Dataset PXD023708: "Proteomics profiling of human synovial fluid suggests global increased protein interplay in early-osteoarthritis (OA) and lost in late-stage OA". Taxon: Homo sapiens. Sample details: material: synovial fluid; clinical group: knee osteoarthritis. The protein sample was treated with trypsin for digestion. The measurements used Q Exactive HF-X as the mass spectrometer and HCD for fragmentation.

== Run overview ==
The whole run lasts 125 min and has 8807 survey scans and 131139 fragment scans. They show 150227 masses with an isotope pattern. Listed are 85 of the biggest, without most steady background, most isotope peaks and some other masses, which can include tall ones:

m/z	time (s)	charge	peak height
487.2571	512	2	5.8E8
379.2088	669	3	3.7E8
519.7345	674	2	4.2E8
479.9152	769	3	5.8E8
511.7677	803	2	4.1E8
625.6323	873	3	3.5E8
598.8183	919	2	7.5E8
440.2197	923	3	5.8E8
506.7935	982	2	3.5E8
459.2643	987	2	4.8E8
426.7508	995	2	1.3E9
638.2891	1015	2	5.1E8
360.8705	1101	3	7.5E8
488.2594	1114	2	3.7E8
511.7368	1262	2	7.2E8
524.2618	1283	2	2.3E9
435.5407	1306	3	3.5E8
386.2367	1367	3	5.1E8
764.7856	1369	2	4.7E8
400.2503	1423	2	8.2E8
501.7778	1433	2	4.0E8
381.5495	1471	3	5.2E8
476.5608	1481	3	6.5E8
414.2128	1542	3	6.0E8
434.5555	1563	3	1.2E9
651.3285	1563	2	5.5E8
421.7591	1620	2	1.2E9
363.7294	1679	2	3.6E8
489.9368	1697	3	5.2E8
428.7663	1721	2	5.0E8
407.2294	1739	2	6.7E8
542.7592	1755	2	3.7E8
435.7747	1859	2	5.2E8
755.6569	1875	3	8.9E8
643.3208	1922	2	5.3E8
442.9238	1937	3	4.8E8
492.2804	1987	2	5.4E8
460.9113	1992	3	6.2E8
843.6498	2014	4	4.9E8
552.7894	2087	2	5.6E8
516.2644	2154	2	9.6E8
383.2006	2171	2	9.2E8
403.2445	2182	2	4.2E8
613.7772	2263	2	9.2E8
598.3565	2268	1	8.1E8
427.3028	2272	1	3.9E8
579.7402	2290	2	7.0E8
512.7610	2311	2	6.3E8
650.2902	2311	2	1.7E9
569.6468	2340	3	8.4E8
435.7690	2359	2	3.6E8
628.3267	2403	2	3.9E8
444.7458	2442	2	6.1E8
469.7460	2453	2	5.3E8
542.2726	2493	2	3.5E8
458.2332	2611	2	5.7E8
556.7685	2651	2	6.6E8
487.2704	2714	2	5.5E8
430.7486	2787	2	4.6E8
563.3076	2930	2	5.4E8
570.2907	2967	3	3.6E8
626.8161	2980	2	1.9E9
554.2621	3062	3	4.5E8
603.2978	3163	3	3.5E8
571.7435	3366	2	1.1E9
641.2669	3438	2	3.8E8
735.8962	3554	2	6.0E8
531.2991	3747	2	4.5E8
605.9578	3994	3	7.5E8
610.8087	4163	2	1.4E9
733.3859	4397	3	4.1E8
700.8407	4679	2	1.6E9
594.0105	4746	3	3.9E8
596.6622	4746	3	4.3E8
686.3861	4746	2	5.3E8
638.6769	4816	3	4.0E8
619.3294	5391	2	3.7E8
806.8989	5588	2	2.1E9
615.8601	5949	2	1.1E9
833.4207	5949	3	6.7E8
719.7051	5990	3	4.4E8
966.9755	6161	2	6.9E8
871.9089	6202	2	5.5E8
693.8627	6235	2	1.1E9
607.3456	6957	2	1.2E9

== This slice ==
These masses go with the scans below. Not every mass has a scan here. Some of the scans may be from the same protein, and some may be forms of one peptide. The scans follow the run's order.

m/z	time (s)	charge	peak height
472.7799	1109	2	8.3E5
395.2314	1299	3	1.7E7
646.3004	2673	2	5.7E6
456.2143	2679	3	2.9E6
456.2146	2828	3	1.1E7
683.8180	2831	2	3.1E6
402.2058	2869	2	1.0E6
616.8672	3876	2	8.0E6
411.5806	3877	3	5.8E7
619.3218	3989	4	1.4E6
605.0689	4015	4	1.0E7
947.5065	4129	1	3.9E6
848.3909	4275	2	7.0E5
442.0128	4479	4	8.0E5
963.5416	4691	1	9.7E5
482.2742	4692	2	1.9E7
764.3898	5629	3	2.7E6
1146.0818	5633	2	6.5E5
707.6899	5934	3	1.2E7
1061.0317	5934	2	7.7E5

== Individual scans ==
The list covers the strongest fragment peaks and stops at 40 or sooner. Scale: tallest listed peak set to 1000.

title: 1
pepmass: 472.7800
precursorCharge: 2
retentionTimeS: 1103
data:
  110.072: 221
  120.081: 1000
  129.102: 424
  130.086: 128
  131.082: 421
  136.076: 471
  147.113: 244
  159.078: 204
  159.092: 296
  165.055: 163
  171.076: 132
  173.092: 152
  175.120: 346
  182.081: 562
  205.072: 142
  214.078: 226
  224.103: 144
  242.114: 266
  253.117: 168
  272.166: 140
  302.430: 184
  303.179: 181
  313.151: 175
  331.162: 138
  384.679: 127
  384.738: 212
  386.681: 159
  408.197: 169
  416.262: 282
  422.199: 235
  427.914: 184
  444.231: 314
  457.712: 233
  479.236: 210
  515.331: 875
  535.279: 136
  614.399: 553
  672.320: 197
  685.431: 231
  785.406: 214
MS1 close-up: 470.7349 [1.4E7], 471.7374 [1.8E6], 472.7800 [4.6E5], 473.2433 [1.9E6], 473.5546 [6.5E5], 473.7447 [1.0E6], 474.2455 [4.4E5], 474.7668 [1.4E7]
Fragment annotation: 131.082 = a2, 159.078 = b2, 175.120 = y1, 242.114 = b3-H2O, 303.179 = y3, 313.151 = b4-H2O, 331.162 = b4, 384.738 = y8-H2O²⁺, 416.262 = y4, 515.331 = y5, 614.399 = y6, 685.431 = y7
ID: ASTAVVIAGR (99%)

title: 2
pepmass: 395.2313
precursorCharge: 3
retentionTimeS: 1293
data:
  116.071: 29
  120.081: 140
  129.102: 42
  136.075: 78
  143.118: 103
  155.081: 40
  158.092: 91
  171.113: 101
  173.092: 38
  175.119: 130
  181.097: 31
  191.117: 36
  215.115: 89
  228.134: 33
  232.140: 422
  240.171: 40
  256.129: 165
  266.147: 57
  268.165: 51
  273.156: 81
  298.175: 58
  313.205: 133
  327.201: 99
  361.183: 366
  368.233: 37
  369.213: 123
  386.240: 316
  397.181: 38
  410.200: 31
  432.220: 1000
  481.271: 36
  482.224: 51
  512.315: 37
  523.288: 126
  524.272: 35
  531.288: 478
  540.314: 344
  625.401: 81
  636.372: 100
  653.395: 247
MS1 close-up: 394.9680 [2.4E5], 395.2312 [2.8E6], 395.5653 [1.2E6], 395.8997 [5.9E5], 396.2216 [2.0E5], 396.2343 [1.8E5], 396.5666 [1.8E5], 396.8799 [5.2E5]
Fragment annotation: 143.118 = internal GI-CO, 155.081 = internal PG, 158.092 = y1-NH3, 171.113 = internal GI, 175.119 = y1, 181.097 = y3²⁺, 215.115 = y2-NH3, 232.140 = y2, 256.129 = b2-NH3, 266.147 = y5²⁺, 268.165 = internal LPG, 273.156 = b2, 327.201 = b6²⁺, 361.183 = y3, 368.233 = b3-H2O, 369.213 = b3-NH3, 386.240 = b3, 432.220 = y4, 512.315 = a5, 523.288 = b5-NH3, 531.288 = y5, 540.314 = b5, 625.401 = a6, 636.372 = b6-NH3, 653.395 = b6
ID: SK(cam)LPGIVAEGR (65%) / (cam)-SKLPGIVAEGR (10%)
These differ only in where the modification sits.

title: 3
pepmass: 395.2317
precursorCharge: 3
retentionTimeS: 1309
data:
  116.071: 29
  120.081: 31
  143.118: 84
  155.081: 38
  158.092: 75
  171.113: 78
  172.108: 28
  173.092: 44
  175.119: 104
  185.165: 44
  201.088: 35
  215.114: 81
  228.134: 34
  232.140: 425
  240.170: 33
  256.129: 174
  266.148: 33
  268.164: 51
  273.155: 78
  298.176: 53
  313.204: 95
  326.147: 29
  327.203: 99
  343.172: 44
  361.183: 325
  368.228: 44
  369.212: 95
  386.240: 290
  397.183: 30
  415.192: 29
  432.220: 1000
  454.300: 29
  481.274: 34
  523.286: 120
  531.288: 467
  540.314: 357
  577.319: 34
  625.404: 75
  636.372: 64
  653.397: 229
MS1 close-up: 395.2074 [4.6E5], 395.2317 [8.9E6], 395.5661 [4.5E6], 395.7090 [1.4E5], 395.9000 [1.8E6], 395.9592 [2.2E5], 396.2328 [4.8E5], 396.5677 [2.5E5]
Fragment annotation: 143.118 = internal GI-CO, 155.081 = internal PG, 158.092 = y1-NH3, 171.113 = internal GI, 173.092 = internal AE-CO, 175.119 = y1, 201.088 = internal AE, 215.114 = y2-NH3, 232.140 = y2, 256.129 = b2-NH3, 266.148 = y5²⁺, 268.164 = internal LPG, 273.155 = b2, 327.203 = b6²⁺, 343.172 = y3-H2O, 361.183 = y3, 368.228 = b3-H2O, 369.212 = b3-NH3, 386.240 = b3, 415.192 = y4-NH3, 432.220 = y4, 523.286 = b5-NH3, 531.288 = y5, 540.314 = b5, 625.404 = a6, 636.372 = b6-NH3, 653.397 = b6
ID: SK(cam)LPGIVAEGR (65%) / (cam)-SKLPGIVAEGR (10%)
These differ only in where the modification sits.

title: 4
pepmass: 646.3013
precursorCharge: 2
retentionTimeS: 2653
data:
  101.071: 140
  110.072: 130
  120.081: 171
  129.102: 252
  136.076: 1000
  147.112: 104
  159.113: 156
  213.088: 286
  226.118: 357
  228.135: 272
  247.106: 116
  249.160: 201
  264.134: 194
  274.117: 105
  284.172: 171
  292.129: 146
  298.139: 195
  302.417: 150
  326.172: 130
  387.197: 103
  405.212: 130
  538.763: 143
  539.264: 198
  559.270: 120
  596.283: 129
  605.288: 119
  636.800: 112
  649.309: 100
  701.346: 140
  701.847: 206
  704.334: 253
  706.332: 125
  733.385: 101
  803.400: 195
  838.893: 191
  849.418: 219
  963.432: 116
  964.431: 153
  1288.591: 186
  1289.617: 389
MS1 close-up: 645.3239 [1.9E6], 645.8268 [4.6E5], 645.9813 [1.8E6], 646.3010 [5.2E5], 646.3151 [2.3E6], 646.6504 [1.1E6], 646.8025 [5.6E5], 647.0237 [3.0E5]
Fragment annotation: 110.072 = imm. H, 120.081 = imm. F, 129.102 = y1-H2O, 136.076 = imm. Y, 147.112 = y1, 284.172 = y2, 298.139 = a3, 704.334 = y6, 803.400 = y7
ID: D(-h2o)DLYVSDAFHK (20%) / DD(-h2o)LYVSDAFHK (20%)
These differ only in where the modification sits.

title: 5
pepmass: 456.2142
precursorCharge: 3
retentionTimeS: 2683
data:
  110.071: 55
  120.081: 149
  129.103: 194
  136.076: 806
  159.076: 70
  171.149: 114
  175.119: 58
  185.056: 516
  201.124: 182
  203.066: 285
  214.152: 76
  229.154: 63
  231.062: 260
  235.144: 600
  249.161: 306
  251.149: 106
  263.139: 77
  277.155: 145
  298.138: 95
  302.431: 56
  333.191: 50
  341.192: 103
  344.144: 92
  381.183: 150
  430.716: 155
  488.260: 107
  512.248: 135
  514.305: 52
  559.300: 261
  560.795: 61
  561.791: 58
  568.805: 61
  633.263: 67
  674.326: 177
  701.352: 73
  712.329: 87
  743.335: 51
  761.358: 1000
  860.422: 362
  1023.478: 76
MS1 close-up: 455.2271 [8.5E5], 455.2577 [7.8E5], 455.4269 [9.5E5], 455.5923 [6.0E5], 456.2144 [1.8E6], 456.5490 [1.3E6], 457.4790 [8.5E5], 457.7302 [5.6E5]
Fragment annotation: 110.071 = imm. H, 120.081 = imm. F, 129.103 = y1-H2O, 136.076 = imm. Y, 203.066 = a2, 231.062 = b2, 235.144 = internal YV-CO, 249.161 = internal LY-CO, 263.139 = internal YV, 277.155 = internal LY, 341.192 = y2, 344.144 = b3, 381.183 = y6²⁺, 430.716 = y7²⁺, 488.260 = y3, 512.248 = y8²⁺, 559.300 = y4, 674.326 = y5, 743.335 = y6-H2O, 761.358 = y6, 860.422 = y7, 1023.478 = y8
ID: DDLYVSDAFH(cam)K (70%)

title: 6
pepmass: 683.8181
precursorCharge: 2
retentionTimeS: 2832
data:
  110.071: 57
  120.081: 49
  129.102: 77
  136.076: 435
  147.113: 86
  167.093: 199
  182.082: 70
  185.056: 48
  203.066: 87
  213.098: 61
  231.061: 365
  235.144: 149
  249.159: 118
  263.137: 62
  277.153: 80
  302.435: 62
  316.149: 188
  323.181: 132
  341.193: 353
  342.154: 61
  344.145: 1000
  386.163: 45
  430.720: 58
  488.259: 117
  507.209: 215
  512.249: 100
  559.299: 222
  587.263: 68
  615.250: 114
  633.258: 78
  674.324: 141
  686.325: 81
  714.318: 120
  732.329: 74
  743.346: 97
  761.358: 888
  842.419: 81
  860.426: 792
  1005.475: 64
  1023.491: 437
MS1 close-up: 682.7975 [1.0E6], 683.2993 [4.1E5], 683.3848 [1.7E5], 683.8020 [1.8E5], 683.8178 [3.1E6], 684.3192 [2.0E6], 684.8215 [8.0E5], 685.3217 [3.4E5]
Fragment annotation: 110.071 = imm. H, 120.081 = imm. F, 129.102 = y1-H2O, 136.076 = imm. Y, 147.113 = y1, 203.066 = a2, 231.061 = b2, 235.144 = internal YV-CO, 249.159 = internal LY-CO, 263.137 = internal YV, 277.153 = internal LY, 316.149 = a3, 323.181 = y2-H2O, 341.193 = y2, 342.154 = internal FH(cam), 344.145 = b3, 430.720 = y7²⁺, 488.259 = y3, 507.209 = b4, 512.249 = y8²⁺, 559.299 = y4, 674.324 = y5, 743.346 = y6-H2O, 761.358 = y6, 842.419 = y7-H2O, 860.426 = y7, 1005.475 = y8-H2O, 1023.491 = y8
ID: DDLYVSDAFH(cam)K (90%)

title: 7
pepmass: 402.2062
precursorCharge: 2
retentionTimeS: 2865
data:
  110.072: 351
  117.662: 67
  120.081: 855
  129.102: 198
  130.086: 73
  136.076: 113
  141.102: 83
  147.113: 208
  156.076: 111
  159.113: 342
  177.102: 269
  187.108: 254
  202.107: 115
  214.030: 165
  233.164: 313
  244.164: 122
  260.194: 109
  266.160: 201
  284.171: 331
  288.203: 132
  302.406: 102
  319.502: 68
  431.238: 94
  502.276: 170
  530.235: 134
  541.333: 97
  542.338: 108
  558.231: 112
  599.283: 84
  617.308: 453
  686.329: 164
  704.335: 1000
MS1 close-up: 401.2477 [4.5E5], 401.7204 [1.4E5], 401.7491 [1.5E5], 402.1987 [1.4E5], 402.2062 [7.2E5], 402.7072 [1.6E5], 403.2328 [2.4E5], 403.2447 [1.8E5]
Fragment annotation: 110.072 = imm. H, 120.081 = imm. F, 129.102 = y1-H2O, 130.086 = y1-NH3, 147.113 = y1, 159.113 = a2, 187.108 = b2, 266.160 = y2-H2O, 284.171 = y2, 431.238 = y3, 502.276 = y4, 617.308 = y5, 686.329 = y6-H2O, 704.335 = y6
ID: VSDAFHK (99%)

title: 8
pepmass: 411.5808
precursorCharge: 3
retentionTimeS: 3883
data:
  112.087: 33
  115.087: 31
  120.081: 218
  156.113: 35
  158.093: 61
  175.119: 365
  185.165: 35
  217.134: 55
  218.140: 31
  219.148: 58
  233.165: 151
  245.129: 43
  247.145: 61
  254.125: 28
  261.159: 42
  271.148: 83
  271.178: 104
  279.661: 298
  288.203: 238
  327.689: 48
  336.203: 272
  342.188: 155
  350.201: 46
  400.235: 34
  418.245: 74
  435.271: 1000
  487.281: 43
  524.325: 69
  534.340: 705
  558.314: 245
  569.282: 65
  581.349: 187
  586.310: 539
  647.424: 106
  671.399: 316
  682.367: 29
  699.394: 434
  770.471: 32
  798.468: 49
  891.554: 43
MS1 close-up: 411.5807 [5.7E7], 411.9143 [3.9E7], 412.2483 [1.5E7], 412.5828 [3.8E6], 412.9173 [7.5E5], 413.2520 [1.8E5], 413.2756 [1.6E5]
Fragment annotation: 112.087 = imm. R-NH3, 120.081 = imm. F, 158.093 = a2, 175.119 = y1, 217.134 = internal PF-CO, 218.140 = y3²⁺, 219.148 = internal VF-CO, 233.165 = internal FL-CO, 245.129 = internal PF, 247.145 = internal VF, 261.159 = internal FL, 271.178 = y2-NH3, 288.203 = y2, 342.188 = b3, 350.201 = b6²⁺, 418.245 = y3-NH3, 435.271 = y3, 524.325 = y8²⁺, 534.340 = y4, 558.314 = a5, 569.282 = b5-NH3, 581.349 = y9²⁺, 586.310 = b5, 647.424 = y5, 671.399 = a6, 682.367 = b6-NH3, 699.394 = b6, 770.471 = a7, 798.468 = b7
ID: ANRPFLVFIR (99%)

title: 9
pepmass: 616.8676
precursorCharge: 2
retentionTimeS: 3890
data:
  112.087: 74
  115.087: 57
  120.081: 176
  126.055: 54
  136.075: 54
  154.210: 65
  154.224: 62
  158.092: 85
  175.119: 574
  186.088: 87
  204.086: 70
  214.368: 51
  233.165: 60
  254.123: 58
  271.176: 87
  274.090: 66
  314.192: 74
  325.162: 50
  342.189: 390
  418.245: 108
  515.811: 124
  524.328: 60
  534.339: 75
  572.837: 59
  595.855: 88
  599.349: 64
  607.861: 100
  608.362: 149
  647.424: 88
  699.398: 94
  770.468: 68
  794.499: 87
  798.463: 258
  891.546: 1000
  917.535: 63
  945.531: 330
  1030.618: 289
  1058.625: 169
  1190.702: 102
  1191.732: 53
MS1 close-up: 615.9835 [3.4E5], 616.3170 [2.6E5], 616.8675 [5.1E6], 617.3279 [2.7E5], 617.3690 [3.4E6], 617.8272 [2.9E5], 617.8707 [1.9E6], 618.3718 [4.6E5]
Same neutral mass as scan 8, in a different charge state and at about the same time. Recurring here: that scan's b3, b6, b7, y1, y4, y5 and y8²⁺.
Fragment annotation: 112.087 = imm. R-NH3, 120.081 = imm. F, 158.092 = a2, 175.119 = y1, 186.088 = b2, 271.176 = y2-NH3, 314.192 = a3, 325.162 = b3-NH3, 342.189 = b3, 418.245 = y3-NH3, 515.811 = y8-NH3²⁺, 524.328 = y8²⁺, 534.339 = y4, 572.837 = y9-NH3²⁺, 607.861 = precursor-H2O²⁺, 608.362 = precursor-H2O²⁺+i, 647.424 = y5, 699.398 = b6, 770.468 = a7, 794.499 = y6, 798.463 = b7, 891.546 = y7, 917.535 = a8, 945.531 = b8, 1030.618 = y8-NH3, 1058.625 = b9
ID: ANRPFLVFIR (99%)

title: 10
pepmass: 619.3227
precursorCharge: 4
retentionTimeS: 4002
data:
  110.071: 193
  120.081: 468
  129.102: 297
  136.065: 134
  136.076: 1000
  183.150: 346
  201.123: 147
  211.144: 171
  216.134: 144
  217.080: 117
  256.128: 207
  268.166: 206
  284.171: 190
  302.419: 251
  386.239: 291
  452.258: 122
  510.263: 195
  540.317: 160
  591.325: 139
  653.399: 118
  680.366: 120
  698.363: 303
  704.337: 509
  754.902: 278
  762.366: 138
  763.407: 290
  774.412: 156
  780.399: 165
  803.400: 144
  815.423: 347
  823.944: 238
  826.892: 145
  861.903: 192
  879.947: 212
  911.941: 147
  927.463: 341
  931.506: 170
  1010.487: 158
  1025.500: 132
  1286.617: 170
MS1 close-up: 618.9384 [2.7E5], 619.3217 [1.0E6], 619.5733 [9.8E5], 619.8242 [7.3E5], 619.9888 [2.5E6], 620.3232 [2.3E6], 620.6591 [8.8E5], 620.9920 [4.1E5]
Fragment annotation: 110.071 = imm. H, 120.081 = imm. F, 129.102 = y1-H2O, 136.076 = imm. Y, 183.150 = internal LP-CO, 211.144 = internal LP, 256.128 = b2-NH3, 268.166 = internal LPG, 284.171 = y2, 386.239 = b3, 540.317 = b5, 653.399 = b6, 698.363 = b13²⁺, 704.337 = y6, 754.902 = b14²⁺, 803.400 = y7, 861.903 = y15²⁺
ID: SK(cam)LPGIVAEGRDDLYVSDAFHK (30%) / (cam)-SKLPGIVAEGRDDLYVSDAFHK (10%)
These differ only in where the modification sits.

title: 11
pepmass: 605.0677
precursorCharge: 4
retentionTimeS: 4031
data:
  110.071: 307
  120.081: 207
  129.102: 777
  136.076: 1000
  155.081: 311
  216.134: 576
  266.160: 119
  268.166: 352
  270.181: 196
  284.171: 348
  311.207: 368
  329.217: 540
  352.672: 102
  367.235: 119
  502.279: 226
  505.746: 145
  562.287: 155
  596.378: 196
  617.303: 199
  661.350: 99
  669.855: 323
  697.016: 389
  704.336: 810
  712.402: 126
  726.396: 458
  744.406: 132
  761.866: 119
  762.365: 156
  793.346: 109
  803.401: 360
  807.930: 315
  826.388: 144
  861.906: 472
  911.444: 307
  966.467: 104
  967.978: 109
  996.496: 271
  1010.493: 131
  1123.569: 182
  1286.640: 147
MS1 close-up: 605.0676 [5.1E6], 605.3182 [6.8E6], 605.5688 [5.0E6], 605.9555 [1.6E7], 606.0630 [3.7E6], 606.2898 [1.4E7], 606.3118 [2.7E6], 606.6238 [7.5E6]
Compared with scan 7, the neutral mass is about 1613.84 Da heavier. The peaks in common include scan 7's y2, y4, y5 and y6.
Fragment annotation: 110.071 = imm. H, 120.081 = imm. F, 129.102 = y1-H2O, 136.076 = imm. Y, 155.081 = internal PG, 216.134 = b2, 266.160 = y2-H2O, 268.166 = internal LPG, 270.181 = internal GIV, 284.171 = y2, 311.207 = b3-H2O, 329.217 = b3, 352.672 = y6²⁺, 367.235 = internal PGIV, 502.279 = y4, 596.378 = b6, 617.303 = y5, 669.855 = b13²⁺, 697.016 = y19³⁺, 704.336 = y6, 726.396 = b14²⁺, 761.866 = y13²⁺, 762.365 = y13²⁺+i, 803.401 = y7, 807.930 = b15²⁺, 826.388 = y14²⁺, 861.906 = y15²⁺, 911.444 = y16²⁺, 966.467 = y8, 967.978 = y17²⁺, 996.496 = y18²⁺
ID: SKLPGIVAEGRDDLYVSDAFHK (99%)

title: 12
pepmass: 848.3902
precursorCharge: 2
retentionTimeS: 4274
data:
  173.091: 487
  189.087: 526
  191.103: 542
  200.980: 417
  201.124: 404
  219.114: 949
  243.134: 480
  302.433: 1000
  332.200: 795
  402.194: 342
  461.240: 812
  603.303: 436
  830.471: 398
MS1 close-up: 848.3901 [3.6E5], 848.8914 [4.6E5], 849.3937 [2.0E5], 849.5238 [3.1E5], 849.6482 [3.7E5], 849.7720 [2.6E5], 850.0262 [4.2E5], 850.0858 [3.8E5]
Fragment annotation: 173.091 = y2-H2O, 189.087 = internal ST, 191.103 = y2, 219.114 = b2, 243.134 = internal LE, 332.200 = b3, 402.194 = y5-H2O, 461.240 = b4
ID: AFLEVNEEGSEAAASTA (85%)

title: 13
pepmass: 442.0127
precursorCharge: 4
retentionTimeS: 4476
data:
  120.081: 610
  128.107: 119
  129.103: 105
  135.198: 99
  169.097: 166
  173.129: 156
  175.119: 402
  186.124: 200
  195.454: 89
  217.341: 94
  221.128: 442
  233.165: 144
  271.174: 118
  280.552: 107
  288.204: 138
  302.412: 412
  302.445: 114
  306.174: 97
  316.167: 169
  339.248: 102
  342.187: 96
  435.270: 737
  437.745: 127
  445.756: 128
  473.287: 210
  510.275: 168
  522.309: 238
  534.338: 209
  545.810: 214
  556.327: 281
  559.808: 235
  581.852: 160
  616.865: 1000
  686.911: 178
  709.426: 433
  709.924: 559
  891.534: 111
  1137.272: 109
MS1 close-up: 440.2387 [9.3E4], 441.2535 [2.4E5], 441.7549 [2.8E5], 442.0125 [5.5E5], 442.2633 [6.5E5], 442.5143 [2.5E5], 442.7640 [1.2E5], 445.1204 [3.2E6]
Compared with scan 9, the neutral mass is about 532.30 Da heavier. The peaks in common include scan 9's y1, y4 and y7.
Fragment annotation: 120.081 = imm. F, 173.129 = a2, 175.119 = y1, 271.174 = y2-NH3, 288.204 = y2, 342.187 = internal ANR, 435.270 = y3, 437.745 = b7²⁺, 473.287 = y11³⁺, 522.309 = y12³⁺, 534.338 = y4, 559.808 = b9²⁺, 616.865 = y10²⁺, 709.426 = y11²⁺, 709.924 = y11²⁺+i, 891.534 = y7
ID: VTFK(cam)ANRPFLVFIR (80%) / (cam)-VTFKANRPFLVFIR (10%)
These differ only in where the modification sits.

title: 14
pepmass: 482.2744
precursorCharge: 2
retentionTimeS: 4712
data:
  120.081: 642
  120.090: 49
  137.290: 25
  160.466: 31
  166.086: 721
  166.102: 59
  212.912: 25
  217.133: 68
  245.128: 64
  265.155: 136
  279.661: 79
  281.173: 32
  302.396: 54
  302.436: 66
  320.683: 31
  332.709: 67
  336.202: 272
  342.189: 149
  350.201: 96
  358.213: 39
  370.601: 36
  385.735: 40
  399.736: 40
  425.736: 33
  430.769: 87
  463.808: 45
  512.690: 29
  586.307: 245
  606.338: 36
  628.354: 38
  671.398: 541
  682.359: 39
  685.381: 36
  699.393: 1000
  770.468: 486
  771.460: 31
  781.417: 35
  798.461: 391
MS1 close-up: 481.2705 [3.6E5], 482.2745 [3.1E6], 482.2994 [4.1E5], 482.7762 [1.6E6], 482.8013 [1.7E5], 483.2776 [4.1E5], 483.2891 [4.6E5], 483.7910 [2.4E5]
Compared with scan 8, this peptide measures about 269.19 Da lighter. Shared peaks include that scan's b3, b5, b6, b6²⁺ and b7. Shifted by that mass: scan 8's y3 to 166.086 (y1 here), y4 to 265.155 (y2 here).
Fragment annotation: 120.081 = imm. F, 166.086 = y1, 217.133 = internal PF-CO, 245.128 = internal PF, 265.155 = y2, 342.189 = b3, 350.201 = b6²⁺, 358.213 = internal PFL, 399.736 = b7²⁺, 586.307 = b5, 671.398 = a6, 699.393 = b6, 770.468 = a7, 798.461 = b7
ID: ANRPFLVF (95%)

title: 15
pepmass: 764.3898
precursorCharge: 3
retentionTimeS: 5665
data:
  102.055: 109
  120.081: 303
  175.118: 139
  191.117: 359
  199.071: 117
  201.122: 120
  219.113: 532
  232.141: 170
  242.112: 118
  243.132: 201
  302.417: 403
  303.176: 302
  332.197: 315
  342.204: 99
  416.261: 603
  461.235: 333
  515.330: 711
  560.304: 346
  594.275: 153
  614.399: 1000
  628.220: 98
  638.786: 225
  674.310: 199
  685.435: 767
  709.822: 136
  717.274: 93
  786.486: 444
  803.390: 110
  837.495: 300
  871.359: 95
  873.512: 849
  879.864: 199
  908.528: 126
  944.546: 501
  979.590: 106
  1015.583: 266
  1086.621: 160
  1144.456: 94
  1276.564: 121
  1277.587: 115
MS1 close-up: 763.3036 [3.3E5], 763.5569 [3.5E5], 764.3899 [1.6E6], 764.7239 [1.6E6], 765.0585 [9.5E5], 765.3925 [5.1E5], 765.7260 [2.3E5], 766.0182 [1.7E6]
Compared with scan 12, the neutral mass is about 595.38 Da heavier. Shared peaks include that scan's b2, b3 and b4. Moved by the same mass: scan 12's y2 to 786.486 (y8 here).
Fragment annotation: 102.055 = imm. E, 120.081 = imm. F, 175.118 = y1, 191.117 = a2, 219.113 = b2, 232.141 = y2, 243.132 = internal LE, 303.176 = y3, 332.197 = b3, 342.204 = internal LEV, 416.261 = y4, 461.235 = b4, 515.330 = y5, 560.304 = b5, 614.399 = y6, 685.435 = y7, 786.486 = y8, 803.390 = b7, 873.512 = y9, 944.546 = y10, 1015.583 = y11, 1086.621 = y12, 1276.564 = b12
ID: AFLEVNEEGSEAAASTAVVIAGR (99%)

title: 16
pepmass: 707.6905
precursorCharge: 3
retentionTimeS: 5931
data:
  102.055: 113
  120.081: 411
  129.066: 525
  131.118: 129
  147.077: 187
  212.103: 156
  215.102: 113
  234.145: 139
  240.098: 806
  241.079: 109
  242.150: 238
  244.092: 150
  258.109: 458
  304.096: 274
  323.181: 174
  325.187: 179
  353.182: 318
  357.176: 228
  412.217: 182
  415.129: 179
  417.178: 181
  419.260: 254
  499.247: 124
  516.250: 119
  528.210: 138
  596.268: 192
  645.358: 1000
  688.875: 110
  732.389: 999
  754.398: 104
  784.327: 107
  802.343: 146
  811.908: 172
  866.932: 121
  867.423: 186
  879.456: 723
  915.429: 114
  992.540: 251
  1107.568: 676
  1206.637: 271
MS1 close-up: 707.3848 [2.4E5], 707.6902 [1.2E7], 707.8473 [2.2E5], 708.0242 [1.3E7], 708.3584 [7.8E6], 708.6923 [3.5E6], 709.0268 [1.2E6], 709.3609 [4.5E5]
Fragment annotation: 102.055 = a1, 120.081 = imm. F, 215.102 = internal VD, 234.145 = y2, 240.098 = b2-H2O, 241.079 = b2-NH3, 242.150 = internal QL, 244.092 = internal QD, 258.109 = b2, 304.096 = internal DMG, 323.181 = y5²⁺, 353.182 = b3-H2O, 357.176 = internal LQD, 412.217 = internal PEK(cam), 417.178 = internal DMGL, 419.260 = y3, 499.247 = b4, 596.268 = b5-H2O, 645.358 = y5, 688.875 = y12²⁺, 732.389 = y6, 754.398 = y13²⁺, 784.327 = b7-H2O, 802.343 = b7, 811.908 = y14²⁺, 866.932 = y15-H2O²⁺, 867.423 = y15-NH3²⁺, 879.456 = y7, 915.429 = b8, 992.540 = y8, 1107.568 = y9, 1206.637 = y10
ID: EQLQDMGLVDLFSPEK(cam)SK (90%)

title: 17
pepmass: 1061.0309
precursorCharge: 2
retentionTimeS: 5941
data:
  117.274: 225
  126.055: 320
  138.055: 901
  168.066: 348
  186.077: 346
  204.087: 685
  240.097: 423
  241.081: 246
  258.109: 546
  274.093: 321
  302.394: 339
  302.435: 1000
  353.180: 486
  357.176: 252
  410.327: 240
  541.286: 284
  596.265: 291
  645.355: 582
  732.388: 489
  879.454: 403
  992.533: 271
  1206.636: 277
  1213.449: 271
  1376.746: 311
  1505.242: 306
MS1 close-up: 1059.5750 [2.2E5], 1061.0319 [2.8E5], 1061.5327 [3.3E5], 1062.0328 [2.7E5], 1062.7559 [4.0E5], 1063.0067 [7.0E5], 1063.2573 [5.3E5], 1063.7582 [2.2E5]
Fragment annotation: 240.097 = b2-H2O, 241.081 = b2-NH3, 258.109 = b2, 353.180 = b3-H2O, 357.176 = internal LQD, 596.265 = b5-H2O, 645.355 = y5, 732.388 = y6, 879.454 = y7, 992.533 = y8, 1206.636 = y10, 1376.746 = y12
ID: EQLQDMGLVDLFSPEK(cam)SK (35%)

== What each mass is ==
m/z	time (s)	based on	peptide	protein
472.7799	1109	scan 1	ASTAVVIAGR	SERPINC1
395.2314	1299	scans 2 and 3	SK(cam)LPGIVAEGR (uncertain)	SERPINC1, if the peptide is right
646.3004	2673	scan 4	D(-h2o)DLYVSDAFHK (only a guess)	SERPINC1, if the peptide is right
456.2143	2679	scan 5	DDLYVSDAFH(cam)K (uncertain)	SERPINC1, if the peptide is right
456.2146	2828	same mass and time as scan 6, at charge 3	DDLYVSDAFH(cam)K	SERPINC1
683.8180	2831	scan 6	DDLYVSDAFH(cam)K	SERPINC1
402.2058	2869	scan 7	VSDAFHK	SERPINC1
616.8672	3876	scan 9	ANRPFLVFIR	SERPINC1
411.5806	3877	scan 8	ANRPFLVFIR	SERPINC1
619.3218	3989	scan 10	SK(cam)LPGIVAEGRDDLYVSDAFHK (only a guess)	SERPINC1, if the peptide is right
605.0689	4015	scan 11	SKLPGIVAEGRDDLYVSDAFHK	SERPINC1
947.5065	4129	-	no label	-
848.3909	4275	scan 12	AFLEVNEEGSEAAASTA	SERPINC1
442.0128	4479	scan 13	VTFK(cam)ANRPFLVFIR (site uncertain)	SERPINC1
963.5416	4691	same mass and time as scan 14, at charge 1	ANRPFLVF	SERPINC1
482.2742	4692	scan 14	ANRPFLVF	SERPINC1
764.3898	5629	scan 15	AFLEVNEEGSEAAASTAVVIAGR	SERPINC1
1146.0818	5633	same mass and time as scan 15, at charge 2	AFLEVNEEGSEAAASTAVVIAGR	SERPINC1
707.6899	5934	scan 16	EQLQDMGLVDLFSPEK(cam)SK	SERPINC1
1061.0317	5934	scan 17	EQLQDMGLVDLFSPEK(cam)SK (only a guess)	SERPINC1, if the peptide is right

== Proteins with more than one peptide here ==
- Scans 1, 6, 7, 8, 9, 11, 12, 13, 14, 15 and 16: 10 peptides of Antithrombin-III (SERPINC1, P01008). These scans cover residues 365-425 and 432-445 of its 464 residues. Scans 2, 3, 4, 5, 10 and 17 may belong here too.